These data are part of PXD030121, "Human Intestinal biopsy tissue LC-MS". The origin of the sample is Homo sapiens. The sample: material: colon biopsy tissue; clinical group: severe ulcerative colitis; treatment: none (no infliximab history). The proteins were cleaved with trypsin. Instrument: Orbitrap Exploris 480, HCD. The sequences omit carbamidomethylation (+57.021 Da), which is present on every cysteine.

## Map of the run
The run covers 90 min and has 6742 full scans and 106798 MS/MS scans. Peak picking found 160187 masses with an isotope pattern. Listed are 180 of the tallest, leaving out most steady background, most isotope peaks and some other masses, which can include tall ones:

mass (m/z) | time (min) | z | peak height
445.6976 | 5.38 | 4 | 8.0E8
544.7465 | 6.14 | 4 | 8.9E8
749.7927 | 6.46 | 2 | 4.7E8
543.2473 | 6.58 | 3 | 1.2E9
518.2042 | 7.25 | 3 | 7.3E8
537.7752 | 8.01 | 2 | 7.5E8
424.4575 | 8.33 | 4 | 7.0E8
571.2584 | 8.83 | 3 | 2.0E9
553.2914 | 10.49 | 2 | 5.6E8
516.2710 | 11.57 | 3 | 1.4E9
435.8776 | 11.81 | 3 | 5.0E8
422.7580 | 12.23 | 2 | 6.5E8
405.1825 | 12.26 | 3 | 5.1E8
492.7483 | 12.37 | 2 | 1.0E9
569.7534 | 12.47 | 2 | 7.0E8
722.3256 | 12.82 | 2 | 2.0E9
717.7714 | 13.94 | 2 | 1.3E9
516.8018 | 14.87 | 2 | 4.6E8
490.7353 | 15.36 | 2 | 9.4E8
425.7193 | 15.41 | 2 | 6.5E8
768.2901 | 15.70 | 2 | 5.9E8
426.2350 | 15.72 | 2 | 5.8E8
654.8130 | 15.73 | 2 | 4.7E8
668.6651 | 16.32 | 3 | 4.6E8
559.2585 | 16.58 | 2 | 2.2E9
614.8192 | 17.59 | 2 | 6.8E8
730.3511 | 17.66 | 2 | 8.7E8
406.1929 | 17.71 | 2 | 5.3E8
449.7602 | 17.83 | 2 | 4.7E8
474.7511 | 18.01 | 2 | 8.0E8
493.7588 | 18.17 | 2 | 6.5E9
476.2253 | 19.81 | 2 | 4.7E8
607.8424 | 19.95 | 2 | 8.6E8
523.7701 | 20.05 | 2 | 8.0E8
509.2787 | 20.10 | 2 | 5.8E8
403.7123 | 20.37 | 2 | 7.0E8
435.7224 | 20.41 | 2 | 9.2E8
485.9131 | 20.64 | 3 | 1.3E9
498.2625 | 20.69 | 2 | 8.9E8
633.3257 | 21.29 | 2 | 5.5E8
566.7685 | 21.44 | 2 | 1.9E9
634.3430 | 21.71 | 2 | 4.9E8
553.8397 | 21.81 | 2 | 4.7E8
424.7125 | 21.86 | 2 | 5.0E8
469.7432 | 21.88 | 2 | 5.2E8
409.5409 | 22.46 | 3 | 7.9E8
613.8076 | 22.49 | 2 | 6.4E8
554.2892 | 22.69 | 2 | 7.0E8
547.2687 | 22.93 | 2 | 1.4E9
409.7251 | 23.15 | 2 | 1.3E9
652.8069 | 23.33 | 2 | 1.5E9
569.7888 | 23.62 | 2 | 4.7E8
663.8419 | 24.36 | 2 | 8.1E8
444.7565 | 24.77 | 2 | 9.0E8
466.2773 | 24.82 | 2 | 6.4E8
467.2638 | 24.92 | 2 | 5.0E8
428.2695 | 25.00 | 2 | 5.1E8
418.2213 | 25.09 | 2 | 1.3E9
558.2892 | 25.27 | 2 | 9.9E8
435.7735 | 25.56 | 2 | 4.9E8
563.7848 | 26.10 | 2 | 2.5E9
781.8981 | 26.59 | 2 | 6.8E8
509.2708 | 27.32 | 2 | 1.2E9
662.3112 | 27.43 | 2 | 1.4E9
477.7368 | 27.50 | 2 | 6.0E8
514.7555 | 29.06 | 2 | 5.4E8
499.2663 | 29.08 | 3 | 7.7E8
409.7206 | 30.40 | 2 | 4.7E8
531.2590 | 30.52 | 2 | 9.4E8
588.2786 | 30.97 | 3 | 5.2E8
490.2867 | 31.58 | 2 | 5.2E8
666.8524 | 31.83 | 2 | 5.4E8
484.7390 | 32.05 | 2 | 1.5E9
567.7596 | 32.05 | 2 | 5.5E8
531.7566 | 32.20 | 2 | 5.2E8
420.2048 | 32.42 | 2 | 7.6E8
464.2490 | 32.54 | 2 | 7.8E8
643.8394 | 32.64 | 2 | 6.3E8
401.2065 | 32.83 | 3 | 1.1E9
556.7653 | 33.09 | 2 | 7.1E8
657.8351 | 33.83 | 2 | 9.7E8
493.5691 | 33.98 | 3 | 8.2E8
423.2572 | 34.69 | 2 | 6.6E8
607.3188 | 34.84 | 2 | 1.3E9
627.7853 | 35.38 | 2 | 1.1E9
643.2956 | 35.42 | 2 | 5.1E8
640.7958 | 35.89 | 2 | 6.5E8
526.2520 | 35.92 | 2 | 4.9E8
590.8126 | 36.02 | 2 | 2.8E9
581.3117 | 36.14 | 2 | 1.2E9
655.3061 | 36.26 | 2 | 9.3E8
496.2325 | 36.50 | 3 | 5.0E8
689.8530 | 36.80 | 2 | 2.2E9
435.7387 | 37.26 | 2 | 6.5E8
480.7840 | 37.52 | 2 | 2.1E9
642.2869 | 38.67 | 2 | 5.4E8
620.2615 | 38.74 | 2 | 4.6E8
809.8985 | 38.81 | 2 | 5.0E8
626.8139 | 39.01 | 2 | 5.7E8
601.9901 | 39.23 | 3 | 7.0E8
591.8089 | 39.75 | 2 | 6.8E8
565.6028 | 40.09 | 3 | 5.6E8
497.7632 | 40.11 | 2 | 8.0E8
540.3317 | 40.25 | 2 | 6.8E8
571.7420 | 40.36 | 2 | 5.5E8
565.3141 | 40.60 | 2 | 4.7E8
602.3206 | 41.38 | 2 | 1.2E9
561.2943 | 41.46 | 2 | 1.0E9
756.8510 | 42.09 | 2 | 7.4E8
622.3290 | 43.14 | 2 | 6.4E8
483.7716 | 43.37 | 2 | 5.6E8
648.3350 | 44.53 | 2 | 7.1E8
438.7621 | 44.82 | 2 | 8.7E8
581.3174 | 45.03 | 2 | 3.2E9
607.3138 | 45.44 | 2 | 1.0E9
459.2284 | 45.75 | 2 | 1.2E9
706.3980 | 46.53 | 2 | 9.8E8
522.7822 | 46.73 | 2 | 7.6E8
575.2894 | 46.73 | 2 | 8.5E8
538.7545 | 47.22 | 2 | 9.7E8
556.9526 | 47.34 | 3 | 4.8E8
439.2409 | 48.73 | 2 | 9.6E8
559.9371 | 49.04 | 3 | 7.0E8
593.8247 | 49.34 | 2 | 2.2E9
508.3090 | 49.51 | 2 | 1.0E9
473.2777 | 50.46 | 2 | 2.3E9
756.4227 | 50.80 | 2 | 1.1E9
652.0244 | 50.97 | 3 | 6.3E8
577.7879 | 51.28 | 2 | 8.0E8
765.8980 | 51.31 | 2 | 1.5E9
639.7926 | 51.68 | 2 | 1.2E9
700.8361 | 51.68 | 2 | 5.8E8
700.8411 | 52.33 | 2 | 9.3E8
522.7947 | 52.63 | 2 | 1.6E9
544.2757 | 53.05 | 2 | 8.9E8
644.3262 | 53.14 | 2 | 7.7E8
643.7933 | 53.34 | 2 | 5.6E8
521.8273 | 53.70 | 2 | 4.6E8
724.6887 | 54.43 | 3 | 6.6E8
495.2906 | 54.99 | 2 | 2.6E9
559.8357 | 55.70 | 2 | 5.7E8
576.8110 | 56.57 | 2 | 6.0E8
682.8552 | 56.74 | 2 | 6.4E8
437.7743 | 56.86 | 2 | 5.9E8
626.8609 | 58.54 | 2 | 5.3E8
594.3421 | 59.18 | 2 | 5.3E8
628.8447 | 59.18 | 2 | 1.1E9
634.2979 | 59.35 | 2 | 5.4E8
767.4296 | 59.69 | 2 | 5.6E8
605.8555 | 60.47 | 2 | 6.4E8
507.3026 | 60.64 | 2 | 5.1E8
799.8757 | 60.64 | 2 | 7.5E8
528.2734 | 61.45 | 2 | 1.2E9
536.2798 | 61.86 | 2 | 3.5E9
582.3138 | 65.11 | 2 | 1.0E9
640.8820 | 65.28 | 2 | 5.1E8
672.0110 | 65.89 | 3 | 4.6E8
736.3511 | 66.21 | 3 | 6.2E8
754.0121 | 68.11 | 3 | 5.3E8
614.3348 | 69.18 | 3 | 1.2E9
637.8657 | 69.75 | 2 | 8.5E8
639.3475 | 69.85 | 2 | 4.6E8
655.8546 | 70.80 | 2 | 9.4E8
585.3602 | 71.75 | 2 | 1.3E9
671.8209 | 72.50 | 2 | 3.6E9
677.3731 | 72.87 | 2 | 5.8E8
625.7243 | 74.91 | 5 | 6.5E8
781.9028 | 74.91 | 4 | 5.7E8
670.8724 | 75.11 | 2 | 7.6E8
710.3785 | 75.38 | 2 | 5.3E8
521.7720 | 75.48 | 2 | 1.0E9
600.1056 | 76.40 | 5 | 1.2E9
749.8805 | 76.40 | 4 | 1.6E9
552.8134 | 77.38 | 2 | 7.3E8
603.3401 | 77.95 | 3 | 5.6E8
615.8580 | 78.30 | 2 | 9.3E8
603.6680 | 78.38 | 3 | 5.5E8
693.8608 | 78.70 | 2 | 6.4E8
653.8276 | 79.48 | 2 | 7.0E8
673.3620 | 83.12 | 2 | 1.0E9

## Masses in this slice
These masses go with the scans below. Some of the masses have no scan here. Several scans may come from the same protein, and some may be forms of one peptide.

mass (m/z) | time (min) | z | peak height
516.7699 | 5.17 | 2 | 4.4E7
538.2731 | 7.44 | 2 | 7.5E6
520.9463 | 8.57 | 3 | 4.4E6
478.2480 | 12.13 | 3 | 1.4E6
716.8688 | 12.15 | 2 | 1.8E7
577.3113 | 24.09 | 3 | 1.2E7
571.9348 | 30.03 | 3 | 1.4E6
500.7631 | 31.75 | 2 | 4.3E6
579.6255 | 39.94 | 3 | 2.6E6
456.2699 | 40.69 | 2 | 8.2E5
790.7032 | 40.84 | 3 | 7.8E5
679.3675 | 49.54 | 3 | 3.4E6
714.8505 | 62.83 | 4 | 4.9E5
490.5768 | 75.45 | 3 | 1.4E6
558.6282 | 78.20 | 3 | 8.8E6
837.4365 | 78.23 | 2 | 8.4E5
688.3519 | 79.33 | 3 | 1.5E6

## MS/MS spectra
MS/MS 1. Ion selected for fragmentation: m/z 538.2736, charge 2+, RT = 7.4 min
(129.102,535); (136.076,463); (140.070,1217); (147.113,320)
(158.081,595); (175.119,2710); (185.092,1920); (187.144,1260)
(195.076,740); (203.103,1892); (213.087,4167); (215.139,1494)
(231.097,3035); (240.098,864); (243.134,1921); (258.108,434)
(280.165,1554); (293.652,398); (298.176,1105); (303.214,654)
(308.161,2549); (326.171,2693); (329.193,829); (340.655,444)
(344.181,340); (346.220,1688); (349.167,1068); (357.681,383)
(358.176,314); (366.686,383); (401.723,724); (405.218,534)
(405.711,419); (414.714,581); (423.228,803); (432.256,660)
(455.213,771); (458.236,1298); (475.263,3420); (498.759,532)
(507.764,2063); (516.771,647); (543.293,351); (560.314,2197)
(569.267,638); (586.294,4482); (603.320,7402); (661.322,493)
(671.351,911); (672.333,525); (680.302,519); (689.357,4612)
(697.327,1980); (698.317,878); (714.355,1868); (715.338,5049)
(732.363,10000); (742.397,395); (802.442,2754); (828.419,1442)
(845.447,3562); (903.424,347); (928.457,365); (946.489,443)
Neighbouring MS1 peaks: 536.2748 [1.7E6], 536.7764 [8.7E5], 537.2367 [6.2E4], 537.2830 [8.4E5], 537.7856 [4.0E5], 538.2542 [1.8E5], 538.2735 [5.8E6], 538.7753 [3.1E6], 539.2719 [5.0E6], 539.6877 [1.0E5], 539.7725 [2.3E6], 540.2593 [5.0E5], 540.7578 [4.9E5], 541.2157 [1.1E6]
Likeliest peptide: ETIEQEK(carb)R
Probability: 0.90
From: Thymosin beta-10 (TMSB10, P63313)
Assignments: 175.12 (y1); 346.22 (y2); 475.26 (y3); 603.32 (y4); 732.36 (y5); 366.69 (y5 2+); 845.45 (y6); 423.23 (y6 2+); 946.49 (y7); 231.10 (b2); 344.18 (b3); 329.19 (y2-NH3); 458.24 (y3-NH3); 586.29 (y4-NH3); 293.65 (y4-NH3 2+); 714.36 (y5-H2O); 715.34 (y5-NH3); 357.68 (y5-H2O 2+); 828.42 (y6-NH3); 414.71 (y6-NH3 2+); 213.09 (b2-H2O); 326.17 (b3-H2O); 455.21 (b4-H2O); 203.10 (a2); 187.14 (internal TI-CO); 215.14 (internal TI); 240.10 (internal EQ-H2O); 243.13 (internal IE); 258.11 (internal EQ)

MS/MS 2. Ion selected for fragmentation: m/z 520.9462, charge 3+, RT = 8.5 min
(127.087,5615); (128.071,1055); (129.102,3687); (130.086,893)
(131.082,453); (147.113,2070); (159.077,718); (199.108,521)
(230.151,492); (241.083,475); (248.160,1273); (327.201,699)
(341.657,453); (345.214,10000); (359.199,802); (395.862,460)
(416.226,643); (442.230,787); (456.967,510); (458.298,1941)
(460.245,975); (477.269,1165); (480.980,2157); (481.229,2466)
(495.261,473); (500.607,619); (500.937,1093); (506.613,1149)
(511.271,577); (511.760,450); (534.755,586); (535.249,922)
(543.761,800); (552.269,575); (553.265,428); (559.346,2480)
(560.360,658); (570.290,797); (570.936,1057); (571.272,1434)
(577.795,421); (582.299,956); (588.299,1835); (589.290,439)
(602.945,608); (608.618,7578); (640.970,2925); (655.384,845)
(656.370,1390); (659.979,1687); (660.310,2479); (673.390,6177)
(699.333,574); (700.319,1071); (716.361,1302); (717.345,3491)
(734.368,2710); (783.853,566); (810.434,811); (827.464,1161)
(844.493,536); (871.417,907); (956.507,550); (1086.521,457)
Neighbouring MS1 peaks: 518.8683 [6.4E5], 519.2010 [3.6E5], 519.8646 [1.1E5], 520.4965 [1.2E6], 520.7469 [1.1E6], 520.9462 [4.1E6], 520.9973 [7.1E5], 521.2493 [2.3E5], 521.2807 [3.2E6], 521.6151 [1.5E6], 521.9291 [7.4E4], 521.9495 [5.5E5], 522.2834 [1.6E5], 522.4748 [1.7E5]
Likeliest peptide: KTETQEK(carb)NTLPTK
Probability: 0.90
From: Thymosin beta-10 (TMSB10, P63313)
Assignments: 147.11 (y1); 248.16 (y2); 345.21 (y3); 458.30 (y4); 559.35 (y5); 673.39 (y6); 844.49 (y7); 230.15 (b2); 460.25 (b4); 588.30 (b5); 717.35 (b6); 552.27 (b9 2+); 129.10 (y1-H2O); 130.09 (y1-NH3); 327.20 (y3-H2O); 655.38 (y6-H2O); 656.37 (y6-NH3); 827.46 (y7-NH3); 956.51 (y8-NH3); 442.23 (b4-H2O); 570.29 (b5-H2O); 571.27 (b5-NH3); 699.33 (b6-H2O); 700.32 (b6-NH3); 871.42 (b7-NH3); 1086.52 (b9-NH3); 543.76 (b9-NH3 2+); 199.11 (internal PT)

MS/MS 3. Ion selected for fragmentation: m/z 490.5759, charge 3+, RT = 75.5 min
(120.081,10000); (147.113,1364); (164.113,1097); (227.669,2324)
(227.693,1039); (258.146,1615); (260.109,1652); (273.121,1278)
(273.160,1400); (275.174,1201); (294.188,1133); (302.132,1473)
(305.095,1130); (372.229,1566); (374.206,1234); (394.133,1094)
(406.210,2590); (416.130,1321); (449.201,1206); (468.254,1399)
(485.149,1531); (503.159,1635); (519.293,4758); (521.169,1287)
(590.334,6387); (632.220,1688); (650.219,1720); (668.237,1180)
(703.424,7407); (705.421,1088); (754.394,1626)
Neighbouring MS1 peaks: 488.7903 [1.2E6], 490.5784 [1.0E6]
Likeliest peptide: ESGCSFVLALMQK
Probability: 0.99
From: Calpain-1 catalytic subunit (CAPN1, P07384)
Assignments: 147.11 (y1); 275.17 (y2); 406.21 (y3); 519.29 (y4); 590.33 (y5); 703.42 (y6); 521.17 (b5); 668.24 (b6); 258.15 (y2-NH3); 416.13 (b4-H2O); 503.16 (b5-H2O); 650.22 (b6-H2O); 260.11 (internal MQ); 305.10 (internal SGC); 120.08 (imm F)

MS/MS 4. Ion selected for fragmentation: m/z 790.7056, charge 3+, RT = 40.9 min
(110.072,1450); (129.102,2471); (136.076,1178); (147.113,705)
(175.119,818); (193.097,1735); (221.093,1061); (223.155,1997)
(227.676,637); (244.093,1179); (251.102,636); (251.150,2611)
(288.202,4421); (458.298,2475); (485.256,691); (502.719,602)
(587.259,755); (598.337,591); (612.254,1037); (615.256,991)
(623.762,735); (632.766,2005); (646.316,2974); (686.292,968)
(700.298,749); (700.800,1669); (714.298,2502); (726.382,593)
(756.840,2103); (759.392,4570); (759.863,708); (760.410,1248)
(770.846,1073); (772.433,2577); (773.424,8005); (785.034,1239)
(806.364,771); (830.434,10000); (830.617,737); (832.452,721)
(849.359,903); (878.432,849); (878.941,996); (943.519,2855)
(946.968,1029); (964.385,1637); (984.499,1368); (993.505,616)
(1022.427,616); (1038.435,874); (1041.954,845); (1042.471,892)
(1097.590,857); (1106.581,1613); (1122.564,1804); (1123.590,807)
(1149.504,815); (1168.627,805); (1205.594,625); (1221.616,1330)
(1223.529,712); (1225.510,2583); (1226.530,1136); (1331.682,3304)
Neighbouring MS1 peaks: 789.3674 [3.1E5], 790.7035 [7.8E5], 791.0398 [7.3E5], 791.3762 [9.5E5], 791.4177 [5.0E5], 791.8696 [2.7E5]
Likeliest peptide: GYEQHAYDGKDYIALNEDLR
Probability: 0.99
From: Putative HLA class I histocompatibility antigen, alpha chain H (HLA-H, P01893)
Assignments: 175.12 (y1); 288.20 (y2); 646.32 (y5); 759.39 (y6); 830.43 (y7); 943.52 (y8); 1106.58 (y9); 1221.62 (y10); 878.43 (y15 2+); 946.97 (y16 2+); 221.09 (b2); 615.26 (b5); 686.29 (b6); 849.36 (b7); 964.39 (b8); 1149.50 (b10); 632.77 (b11 2+); 714.30 (b12 2+); 770.85 (b13 2+); 806.36 (b14 2+); 1041.95 (b18 2+); 1331.68 (y11-H2O); 623.76 (b11-H2O 2+); 193.10 (a2); 587.26 (a5); 785.03 (prec-NH3 3+); 244.09 (internal NE); 110.07 (imm H); 136.08 (imm Y); 878.94 (y15 2+ 13C)

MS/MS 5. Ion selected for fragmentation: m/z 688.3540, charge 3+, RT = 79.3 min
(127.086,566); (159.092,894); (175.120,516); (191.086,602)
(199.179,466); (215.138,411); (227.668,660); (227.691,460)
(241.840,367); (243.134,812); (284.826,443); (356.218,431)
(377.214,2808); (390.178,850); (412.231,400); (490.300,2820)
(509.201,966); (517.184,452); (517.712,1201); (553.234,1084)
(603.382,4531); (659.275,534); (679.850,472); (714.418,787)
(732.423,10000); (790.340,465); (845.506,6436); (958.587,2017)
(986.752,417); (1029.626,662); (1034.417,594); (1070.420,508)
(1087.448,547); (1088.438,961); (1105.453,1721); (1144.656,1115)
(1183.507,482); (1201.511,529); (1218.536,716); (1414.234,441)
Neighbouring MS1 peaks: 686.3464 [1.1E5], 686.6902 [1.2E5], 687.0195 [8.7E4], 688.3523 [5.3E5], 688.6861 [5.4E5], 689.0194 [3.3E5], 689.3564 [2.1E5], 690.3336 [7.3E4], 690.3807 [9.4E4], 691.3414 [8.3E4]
Likeliest peptide: (carb)-SMKGAGTNEDALIEILTTR
Probability: 0.60
Other candidates: SMK(carb)GAGTNEDALIEILTTR 0.25; something else 0.15
Too few site-determining ions to place the modification firmly.
From: Annexin A3 (ANXA3, P12429)
Assignments, assuming the first: 175.12 (y1); 377.21 (y3); 490.30 (y4); 603.38 (y5); 732.42 (y6); 845.51 (y7); 958.59 (y8); 1029.63 (y9); 1144.66 (y10); 390.18 (b3); 790.34 (b8); 1034.42 (b10); 517.71 (b10 2+); 1105.45 (b11); 553.23 (b11 2+); 1218.54 (b12); 714.42 (y6-H2O); 659.28 (b7-NH3); 509.20 (b10-NH3 2+); 1087.45 (b11-H2O); 1088.44 (b11-NH3); 1201.51 (b12-NH3); 215.14 (internal LT); 243.13 (internal IE); 356.22 (internal LIE)

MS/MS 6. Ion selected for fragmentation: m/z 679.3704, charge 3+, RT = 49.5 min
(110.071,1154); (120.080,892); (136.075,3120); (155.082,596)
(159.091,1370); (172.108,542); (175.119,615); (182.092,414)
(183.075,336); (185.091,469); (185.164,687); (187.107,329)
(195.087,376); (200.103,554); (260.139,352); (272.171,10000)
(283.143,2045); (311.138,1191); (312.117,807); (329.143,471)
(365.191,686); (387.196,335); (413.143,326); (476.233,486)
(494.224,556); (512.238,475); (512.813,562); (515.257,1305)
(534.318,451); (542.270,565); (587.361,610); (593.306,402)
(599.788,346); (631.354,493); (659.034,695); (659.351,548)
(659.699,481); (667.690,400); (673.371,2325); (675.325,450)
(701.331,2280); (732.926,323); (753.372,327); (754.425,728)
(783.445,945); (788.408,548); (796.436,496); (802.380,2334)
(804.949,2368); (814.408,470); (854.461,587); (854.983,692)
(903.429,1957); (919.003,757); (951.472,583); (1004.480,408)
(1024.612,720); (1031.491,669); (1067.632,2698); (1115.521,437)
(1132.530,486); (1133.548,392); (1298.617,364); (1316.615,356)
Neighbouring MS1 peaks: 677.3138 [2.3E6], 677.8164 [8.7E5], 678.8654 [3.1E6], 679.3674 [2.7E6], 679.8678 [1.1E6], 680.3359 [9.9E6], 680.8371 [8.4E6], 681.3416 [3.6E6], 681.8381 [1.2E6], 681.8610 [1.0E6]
Likeliest peptide: QAEVTFVGHPGNLVIK(carb)QR
Probability: 0.35
Other candidates: something else 0.65
From: Nidogen-1 (NID1, P14543), if the peptide is right
Assignments: 175.12 (y1); 587.36 (y4); 1067.63 (y9); 534.32 (y9 2+); 631.35 (y11 2+); 754.43 (y13 2+); 804.95 (y14 2+); 919.00 (y16 2+); 200.10 (b2); 329.14 (b3); 796.44 (y14-NH3 2+); 182.09 (b2-H2O); 183.08 (b2-NH3); 311.14 (b3-H2O); 312.12 (b3-NH3); 512.24 (b5-NH3); 814.41 (b8-H2O); 951.47 (b9-H2O); 476.23 (b9-H2O 2+); 172.11 (a2); 673.37 (prec-H2O 3+); 110.07 (imm H); 120.08 (imm F)

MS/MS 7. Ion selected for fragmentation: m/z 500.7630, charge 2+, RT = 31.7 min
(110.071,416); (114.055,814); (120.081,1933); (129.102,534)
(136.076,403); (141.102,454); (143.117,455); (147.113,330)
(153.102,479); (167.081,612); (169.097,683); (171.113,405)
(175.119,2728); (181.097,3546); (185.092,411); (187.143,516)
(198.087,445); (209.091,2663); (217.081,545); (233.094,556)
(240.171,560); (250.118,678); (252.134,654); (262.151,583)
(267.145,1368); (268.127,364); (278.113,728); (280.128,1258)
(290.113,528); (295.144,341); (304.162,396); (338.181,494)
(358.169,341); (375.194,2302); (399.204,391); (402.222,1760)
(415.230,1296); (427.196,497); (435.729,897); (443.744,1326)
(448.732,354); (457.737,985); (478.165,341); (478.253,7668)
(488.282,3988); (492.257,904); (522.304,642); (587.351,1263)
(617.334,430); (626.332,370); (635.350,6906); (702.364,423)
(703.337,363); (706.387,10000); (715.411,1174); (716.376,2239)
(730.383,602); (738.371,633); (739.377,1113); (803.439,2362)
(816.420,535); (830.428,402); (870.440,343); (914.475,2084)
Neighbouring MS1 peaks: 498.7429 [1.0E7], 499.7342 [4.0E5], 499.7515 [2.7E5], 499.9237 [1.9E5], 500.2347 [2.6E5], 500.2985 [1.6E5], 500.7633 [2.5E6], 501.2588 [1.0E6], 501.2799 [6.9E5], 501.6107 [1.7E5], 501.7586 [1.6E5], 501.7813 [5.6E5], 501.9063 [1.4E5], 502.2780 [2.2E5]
Likeliest peptide: NT(-h2o)PAFLAER
Probability: 0.90
From: Annexin A3 (ANXA3, P12429)
Assignments: 175.12 (y1); 304.16 (y2); 375.19 (y3); 488.28 (y4); 635.35 (y5); 706.39 (y6); 803.44 (y7); 402.22 (y7 2+); 443.74 (y8 2+); 198.09 (b2); 295.14 (b3); 626.33 (b6); 358.17 (y3-NH3); 617.33 (y5-H2O); 278.11 (b3-NH3); 267.15 (a3); 141.10 (internal PA-CO); 153.10 (internal T(-h2o)P-CO); 169.10 (internal PA); 181.10 (internal T(-h2o)P); 252.13 (internal T(-h2o)PA); 399.20 (internal T(-h2o)PAF); 120.08 (imm F)

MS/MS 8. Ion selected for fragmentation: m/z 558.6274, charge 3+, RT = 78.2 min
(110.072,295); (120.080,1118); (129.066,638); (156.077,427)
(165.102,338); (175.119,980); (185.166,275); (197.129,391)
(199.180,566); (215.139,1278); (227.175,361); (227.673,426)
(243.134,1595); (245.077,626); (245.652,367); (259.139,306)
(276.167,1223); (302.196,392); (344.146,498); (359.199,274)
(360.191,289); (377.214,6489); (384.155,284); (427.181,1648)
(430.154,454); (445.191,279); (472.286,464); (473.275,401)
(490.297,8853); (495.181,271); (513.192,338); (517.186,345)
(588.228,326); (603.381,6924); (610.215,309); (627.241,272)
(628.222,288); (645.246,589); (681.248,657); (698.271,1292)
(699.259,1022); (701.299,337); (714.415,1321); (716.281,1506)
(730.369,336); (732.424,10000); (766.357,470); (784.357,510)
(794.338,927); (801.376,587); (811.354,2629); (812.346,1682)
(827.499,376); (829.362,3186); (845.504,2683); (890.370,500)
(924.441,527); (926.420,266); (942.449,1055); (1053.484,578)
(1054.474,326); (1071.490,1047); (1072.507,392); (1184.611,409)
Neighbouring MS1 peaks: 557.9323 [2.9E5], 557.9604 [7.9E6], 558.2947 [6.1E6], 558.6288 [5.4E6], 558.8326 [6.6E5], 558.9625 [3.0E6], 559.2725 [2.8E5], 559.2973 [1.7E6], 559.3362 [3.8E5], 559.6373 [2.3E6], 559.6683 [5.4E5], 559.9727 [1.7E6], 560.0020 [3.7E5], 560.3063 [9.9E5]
Likeliest peptide: GAGTNEDALIEILTTR
Probability: 0.99
From: Annexin A3 (ANXA3, P12429)
Assignments: 175.12 (y1); 276.17 (y2); 377.21 (y3); 490.30 (y4); 245.65 (y4 2+); 603.38 (y5); 302.20 (y5 2+); 732.42 (y6); 845.50 (y7); 129.07 (b2); 645.25 (b7); 716.28 (b8); 829.36 (b9); 942.45 (b10); 1071.49 (b11); 259.14 (y2-NH3); 359.20 (y3-H2O); 360.19 (y3-NH3); 472.29 (y4-H2O); 473.28 (y4-NH3); 714.42 (y6-H2O); 827.50 (y7-H2O); 384.16 (b5-NH3); 513.19 (b6-NH3); 627.24 (b7-H2O); 628.22 (b7-NH3); 698.27 (b8-H2O); 699.26 (b8-NH3); 811.35 (b9-H2O); 812.35 (b9-NH3); 924.44 (b10-H2O); 1053.48 (b11-H2O); 1054.47 (b11-NH3); 801.38 (a9); 197.13 (internal LT-H2O); 199.18 (internal LI-CO); 215.14 (internal LT); 227.18 (internal LI); 243.13 (internal IE); 245.08 (internal ED); 430.15 (internal NEDA)

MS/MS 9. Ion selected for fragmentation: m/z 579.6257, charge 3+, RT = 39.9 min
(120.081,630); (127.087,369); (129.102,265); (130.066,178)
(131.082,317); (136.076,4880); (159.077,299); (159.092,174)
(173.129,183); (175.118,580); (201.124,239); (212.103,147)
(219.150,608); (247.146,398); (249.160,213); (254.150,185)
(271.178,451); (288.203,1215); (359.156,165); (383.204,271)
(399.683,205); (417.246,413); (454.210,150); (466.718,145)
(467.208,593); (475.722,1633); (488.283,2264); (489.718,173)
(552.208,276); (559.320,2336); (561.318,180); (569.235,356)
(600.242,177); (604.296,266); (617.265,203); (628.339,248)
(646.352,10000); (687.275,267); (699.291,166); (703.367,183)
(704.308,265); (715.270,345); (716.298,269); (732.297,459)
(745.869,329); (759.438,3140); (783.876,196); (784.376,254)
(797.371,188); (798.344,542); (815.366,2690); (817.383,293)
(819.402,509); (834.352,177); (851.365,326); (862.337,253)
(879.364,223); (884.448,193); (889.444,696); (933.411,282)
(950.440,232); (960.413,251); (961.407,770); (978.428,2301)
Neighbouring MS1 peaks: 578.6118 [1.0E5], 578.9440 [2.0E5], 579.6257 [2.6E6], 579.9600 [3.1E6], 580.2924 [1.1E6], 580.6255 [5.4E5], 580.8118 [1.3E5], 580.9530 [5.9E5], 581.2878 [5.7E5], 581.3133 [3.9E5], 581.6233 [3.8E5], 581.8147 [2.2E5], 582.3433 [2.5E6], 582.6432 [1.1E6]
Likeliest peptide: KMTGSNTEEIDSRIR
Probability: 0.50
Other candidates: something else 0.50
From: Oxidation resistance protein 1 (OXR1, Q8N573), if the peptide is right
Assignments: 175.12 (y1); 288.20 (y2); 646.35 (y5); 759.44 (y6); 978.43 (b9); 489.72 (b9 2+); 271.18 (y2-NH3); 960.41 (b9-H2O); 961.41 (b9-NH3); 131.08 (internal TG-CO); 159.08 (internal TG)

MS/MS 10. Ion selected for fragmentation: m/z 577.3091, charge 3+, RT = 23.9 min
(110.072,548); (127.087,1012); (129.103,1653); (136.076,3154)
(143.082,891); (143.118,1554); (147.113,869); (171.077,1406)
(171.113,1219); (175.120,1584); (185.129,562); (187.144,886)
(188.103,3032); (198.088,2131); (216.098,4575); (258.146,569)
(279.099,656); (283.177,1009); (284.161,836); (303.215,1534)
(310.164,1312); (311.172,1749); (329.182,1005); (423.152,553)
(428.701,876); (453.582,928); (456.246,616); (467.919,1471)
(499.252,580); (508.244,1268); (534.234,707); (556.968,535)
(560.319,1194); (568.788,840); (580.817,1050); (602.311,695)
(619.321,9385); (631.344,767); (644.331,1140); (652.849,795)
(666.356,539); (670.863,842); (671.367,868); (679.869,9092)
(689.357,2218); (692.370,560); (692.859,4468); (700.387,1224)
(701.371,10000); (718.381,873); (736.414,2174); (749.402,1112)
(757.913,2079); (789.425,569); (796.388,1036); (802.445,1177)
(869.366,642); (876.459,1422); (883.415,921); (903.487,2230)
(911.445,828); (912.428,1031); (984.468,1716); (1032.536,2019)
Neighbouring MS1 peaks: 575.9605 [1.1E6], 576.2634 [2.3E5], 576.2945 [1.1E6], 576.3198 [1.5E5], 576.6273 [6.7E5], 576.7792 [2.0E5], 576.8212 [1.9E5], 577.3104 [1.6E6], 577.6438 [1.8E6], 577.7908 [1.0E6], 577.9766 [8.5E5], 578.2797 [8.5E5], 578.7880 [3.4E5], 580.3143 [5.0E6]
Likeliest peptide: NTLPTK(carb)ETIEQEKR
Probability: 0.70
Other candidates: something else 0.30
From: Thymosin beta-10 (TMSB10, P63313), if the peptide is right
Assignments: 175.12 (y1); 303.22 (y2); 560.32 (y4); 689.36 (y5); 802.45 (y6); 903.49 (y7); 1032.54 (y8); 602.31 (y9 2+); 652.85 (y10 2+); 701.37 (y11 2+); 467.92 (y11 3+); 757.91 (y12 2+); 216.10 (b2); 329.18 (b3); 644.33 (y10-NH3 2+); 692.37 (y11-H2O 2+); 692.86 (y11-NH3 2+); 749.40 (y12-NH3 2+); 198.09 (b2-H2O); 311.17 (b3-H2O); 911.45 (b8-NH3); 188.10 (a2); 258.15 (internal EK); 499.25 (internal PTK(carb)E)

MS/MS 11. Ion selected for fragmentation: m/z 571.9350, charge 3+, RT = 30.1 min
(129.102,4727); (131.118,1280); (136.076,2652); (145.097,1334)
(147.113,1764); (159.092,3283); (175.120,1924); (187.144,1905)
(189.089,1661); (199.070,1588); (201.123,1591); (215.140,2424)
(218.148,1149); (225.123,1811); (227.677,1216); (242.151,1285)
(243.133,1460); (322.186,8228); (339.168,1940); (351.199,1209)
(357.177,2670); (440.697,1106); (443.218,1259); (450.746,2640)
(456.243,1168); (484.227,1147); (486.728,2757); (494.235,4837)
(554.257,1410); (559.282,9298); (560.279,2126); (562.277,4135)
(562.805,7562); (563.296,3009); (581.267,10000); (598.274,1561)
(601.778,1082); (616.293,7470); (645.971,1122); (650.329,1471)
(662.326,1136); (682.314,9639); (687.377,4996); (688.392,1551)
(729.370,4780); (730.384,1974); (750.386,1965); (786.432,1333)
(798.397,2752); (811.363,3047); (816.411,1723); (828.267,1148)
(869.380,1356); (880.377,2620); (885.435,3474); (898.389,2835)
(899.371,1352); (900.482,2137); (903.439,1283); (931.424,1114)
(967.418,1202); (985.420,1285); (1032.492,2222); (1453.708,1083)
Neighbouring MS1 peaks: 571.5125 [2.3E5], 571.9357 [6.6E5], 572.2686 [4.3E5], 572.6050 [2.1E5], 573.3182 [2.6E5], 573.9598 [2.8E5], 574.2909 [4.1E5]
Likeliest peptide: KSLGDDISSETSGDFR
Probability: 0.99
From: Annexin A3 (ANXA3, P12429)
Assignments: 175.12 (y1); 322.19 (y2); 494.24 (y4); 581.27 (y5); 682.31 (y6); 811.36 (y7); 898.39 (y8); 985.42 (y9); 616.29 (b6); 729.37 (b7); 816.41 (b8); 903.44 (b9); 1032.49 (b10); 880.38 (y8-H2O); 440.70 (y8-H2O 2+); 967.42 (y9-H2O); 798.40 (b8-H2O); 885.44 (b9-H2O); 443.22 (b9-H2O 2+); 601.78 (b12-H2O 2+); 201.12 (internal SL)

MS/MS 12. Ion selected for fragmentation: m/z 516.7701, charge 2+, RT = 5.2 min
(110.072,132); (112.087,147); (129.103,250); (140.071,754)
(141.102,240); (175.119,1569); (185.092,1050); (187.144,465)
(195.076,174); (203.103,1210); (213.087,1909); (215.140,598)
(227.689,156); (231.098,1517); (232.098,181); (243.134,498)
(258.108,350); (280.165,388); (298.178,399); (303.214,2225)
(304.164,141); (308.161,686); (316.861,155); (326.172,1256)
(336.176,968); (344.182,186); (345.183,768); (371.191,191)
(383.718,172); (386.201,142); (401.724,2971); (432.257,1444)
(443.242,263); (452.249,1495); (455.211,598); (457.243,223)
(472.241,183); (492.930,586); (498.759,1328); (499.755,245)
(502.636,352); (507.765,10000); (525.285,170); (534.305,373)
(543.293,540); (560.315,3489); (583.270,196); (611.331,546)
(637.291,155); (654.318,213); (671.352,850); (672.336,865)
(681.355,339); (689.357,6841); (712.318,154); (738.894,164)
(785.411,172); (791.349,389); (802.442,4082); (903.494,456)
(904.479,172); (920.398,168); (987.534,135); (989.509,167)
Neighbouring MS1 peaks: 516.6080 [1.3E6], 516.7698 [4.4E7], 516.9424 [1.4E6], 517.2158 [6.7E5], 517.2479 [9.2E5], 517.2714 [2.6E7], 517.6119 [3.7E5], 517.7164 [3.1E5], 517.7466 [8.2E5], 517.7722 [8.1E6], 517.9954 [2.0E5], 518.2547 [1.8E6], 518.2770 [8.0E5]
Compared with scan 1, this peptide measures about 43.01 Da lighter. The peaks in common include that scan's b2, b3 and y1. Moved by the same mass, divided by the ion's charge: scan 1's y2 to 303.21, y3 to 432.26, y4 to 560.32, y5 to 689.36, y5 2+ to 345.18.
Likeliest peptide: ETIEQEKR
Probability: 0.99
From: Thymosin beta-10 (TMSB10, P63313)
Assignments: 175.12 (y1); 303.21 (y2); 432.26 (y3); 560.32 (y4); 689.36 (y5); 345.18 (y5 2+); 802.44 (y6); 401.72 (y6 2+); 903.49 (y7); 452.25 (y7 2+); 231.10 (b2); 344.18 (b3); 543.29 (y4-NH3); 671.35 (y5-H2O); 672.34 (y5-NH3); 336.18 (y5-H2O 2+); 785.41 (y6-NH3); 443.24 (y7-H2O 2+); 213.09 (b2-H2O); 326.17 (b3-H2O); 455.21 (b4-H2O); 583.27 (b5-H2O); 712.32 (b6-H2O); 203.10 (a2); 507.77 (prec-H2O 2+); 187.14 (internal TI-CO); 215.14 (internal TI); 243.13 (internal IE); 258.11 (internal EQ); 371.19 (internal IEQ); 386.20 (internal QEK); 472.24 (internal TIEQ); 112.09 (imm R-NH3); 232.10 (b2 13C)

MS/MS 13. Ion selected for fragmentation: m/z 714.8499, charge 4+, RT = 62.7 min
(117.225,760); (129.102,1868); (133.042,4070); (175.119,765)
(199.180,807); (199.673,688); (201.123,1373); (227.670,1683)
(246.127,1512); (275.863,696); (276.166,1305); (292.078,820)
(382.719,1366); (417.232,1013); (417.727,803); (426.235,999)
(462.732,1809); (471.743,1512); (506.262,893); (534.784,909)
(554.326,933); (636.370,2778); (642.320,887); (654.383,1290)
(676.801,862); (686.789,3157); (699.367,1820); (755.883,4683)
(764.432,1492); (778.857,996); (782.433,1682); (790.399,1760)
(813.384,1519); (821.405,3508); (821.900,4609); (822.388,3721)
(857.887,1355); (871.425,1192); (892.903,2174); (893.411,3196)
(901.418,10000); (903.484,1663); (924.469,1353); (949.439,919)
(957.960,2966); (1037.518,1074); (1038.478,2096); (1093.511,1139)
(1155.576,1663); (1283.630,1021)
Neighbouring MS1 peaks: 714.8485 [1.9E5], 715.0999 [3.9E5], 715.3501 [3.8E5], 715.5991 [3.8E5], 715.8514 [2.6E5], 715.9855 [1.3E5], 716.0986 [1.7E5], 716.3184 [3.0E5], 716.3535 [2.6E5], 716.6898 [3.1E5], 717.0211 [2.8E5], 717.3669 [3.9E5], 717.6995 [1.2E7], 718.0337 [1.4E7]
Likeliest peptide: EVKPTVQCICMNLQDHLNGLTETR
Probability: 0.99
From: Fructose-2,6-bisphosphatase TIGAR (TIGAR, Q9NQ88)
Assignments: 175.12 (y1); 276.17 (y2); 506.26 (y4); 790.40 (y7); 903.48 (y8); 1155.58 (y10); 1283.63 (y11); 642.32 (y11 2+); 755.88 (y13 2+); 821.41 (y14 2+); 901.42 (y15 2+); 957.96 (y16 2+); 654.38 (b6); 782.43 (b7); 471.74 (b8 2+); 892.90 (y15-NH3 2+); 949.44 (y16-NH3 2+); 636.37 (b6-H2O); 764.43 (b7-H2O); 382.72 (b7-H2O 2+); 924.47 (b8-H2O); 462.73 (b8-H2O 2+); 778.86 (b13-NH3 2+); 201.12 (a2); 292.08 (internal CM); 426.24 (internal PTVQ); 133.04 (imm C(cam)); 821.90 (y14 2+ 13C); 893.41 (y15-NH3 2+ 13C)

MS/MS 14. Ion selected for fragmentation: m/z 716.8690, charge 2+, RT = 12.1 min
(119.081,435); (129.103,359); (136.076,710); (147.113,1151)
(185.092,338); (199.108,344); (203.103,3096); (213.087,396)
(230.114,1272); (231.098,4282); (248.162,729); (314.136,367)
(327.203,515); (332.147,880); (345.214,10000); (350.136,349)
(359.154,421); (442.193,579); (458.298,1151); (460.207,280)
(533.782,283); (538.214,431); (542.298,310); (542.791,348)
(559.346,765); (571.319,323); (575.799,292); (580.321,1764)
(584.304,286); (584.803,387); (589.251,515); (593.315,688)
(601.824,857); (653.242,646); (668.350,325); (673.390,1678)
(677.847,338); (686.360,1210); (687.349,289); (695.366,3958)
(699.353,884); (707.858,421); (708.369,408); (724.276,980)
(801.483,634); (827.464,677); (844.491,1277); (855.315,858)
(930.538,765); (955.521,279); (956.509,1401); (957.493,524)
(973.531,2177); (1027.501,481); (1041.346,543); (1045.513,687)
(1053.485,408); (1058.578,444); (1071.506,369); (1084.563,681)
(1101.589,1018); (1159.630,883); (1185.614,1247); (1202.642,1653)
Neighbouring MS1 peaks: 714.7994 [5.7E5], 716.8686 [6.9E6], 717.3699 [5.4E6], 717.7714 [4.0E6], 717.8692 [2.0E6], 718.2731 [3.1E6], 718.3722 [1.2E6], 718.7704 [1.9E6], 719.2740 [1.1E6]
Compared with scan 2, the neutral mass is about 128.09 Da lighter. Recurring here: scan 2's y1, y2, y3, y4, y5, y6 and y7. Shifted by that mass: scan 2's b4 to 332.15 (b3 here), b5 to 460.21 (b4 here), b6 to 589.25 (b5 here).
Likeliest peptide: TETQEK(carb)NTLPTK
Probability: 0.90
From: Thymosin beta-10 (TMSB10, P63313)
Assignments: 147.11 (y1); 248.16 (y2); 345.21 (y3); 458.30 (y4); 559.35 (y5); 673.39 (y6); 844.49 (y7); 973.53 (y8); 1101.59 (y9); 1202.64 (y10); 601.82 (y10 2+); 231.10 (b2); 332.15 (b3); 460.21 (b4); 589.25 (b5); 129.10 (y1-H2O); 327.20 (y3-H2O); 827.46 (y7-NH3); 955.52 (y8-H2O); 956.51 (y8-NH3); 1084.56 (y9-NH3); 542.30 (y9-H2O 2+); 542.79 (y9-NH3 2+); 1185.61 (y10-NH3); 593.32 (y10-NH3 2+); 213.09 (b2-H2O); 314.14 (b3-H2O); 442.19 (b4-H2O); 1071.51 (b9-NH3); 203.10 (a2); 707.86 (prec-H2O 2+); 199.11 (internal PT); 230.11 (internal TQ); 359.15 (internal ETQ)

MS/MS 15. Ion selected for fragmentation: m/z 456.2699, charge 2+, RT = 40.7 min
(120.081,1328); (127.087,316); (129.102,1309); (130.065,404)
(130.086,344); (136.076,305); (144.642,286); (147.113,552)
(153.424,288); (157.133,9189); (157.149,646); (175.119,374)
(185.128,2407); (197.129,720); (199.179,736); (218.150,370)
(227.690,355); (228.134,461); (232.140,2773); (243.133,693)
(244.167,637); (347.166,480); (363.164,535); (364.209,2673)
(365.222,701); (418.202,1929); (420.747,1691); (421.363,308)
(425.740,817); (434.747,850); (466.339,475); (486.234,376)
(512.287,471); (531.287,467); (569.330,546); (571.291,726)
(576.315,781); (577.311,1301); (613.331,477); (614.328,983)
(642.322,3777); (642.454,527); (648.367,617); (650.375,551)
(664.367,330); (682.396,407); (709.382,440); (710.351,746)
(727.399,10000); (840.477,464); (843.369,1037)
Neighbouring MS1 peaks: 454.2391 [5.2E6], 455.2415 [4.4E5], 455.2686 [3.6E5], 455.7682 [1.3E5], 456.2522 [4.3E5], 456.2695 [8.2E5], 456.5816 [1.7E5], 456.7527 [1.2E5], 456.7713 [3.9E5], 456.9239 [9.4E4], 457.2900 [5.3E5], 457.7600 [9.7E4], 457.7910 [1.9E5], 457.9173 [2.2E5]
Likeliest peptide: ALLT(-h2o)LADGR
Probability: 0.90
From: Annexin A3 (ANXA3, P12429)
Assignments: 175.12 (y1); 232.14 (y2); 347.17 (y3); 418.20 (y4); 531.29 (y5); 614.33 (y6); 727.40 (y7); 364.21 (y7 2+); 420.75 (y8 2+); 185.13 (b2); 157.13 (a2); 197.13 (internal LT(-h2o))

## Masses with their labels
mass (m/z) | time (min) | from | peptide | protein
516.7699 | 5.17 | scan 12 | ETIEQEKR | TMSB10
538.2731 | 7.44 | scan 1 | ETIEQEK(carb)R | TMSB10
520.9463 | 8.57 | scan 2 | KTETQEK(carb)NTLPTK | TMSB10
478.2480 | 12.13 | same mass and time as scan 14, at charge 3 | TETQEK(carb)NTLPTK | TMSB10
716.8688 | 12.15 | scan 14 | TETQEK(carb)NTLPTK | TMSB10
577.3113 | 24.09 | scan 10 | NTLPTK(carb)ETIEQEKR (uncertain) | TMSB10, if the peptide is right
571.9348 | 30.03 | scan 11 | KSLGDDISSETSGDFR | ANXA3
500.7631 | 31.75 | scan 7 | NT(-h2o)PAFLAER | ANXA3
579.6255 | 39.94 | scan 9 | KMTGSNTEEIDSRIR (only a guess) | OXR1, if the peptide is right
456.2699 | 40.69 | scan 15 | ALLT(-h2o)LADGR | ANXA3
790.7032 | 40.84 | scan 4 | GYEQHAYDGKDYIALNEDLR | HLA-H
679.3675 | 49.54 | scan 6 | QAEVTFVGHPGNLVIK(carb)QR (only a guess) | NID1, if the peptide is right
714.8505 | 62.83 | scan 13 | EVKPTVQCICMNLQDHLNGLTETR | TIGAR
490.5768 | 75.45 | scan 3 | ESGCSFVLALMQK | CAPN1
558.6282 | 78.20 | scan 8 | GAGTNEDALIEILTTR | ANXA3
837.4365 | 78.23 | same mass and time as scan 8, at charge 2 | GAGTNEDALIEILTTR | ANXA3
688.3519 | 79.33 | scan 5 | (carb)-SMKGAGTNEDALIEILTTR (site uncertain) | ANXA3

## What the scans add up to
- Scans 1, 2, 12 and 14: 3 peptides of Thymosin beta-10 (TMSB10, P63313). These scans cover residues 20-40 of its 44 residues. Scan 10 may belong here too.
- Scans 5, 7, 8, 11 and 15: 5 peptides of Annexin A3 (ANXA3, P12429). These scans cover residues 102-120, 138-153, 155-163 and 249-257 of its 323 residues.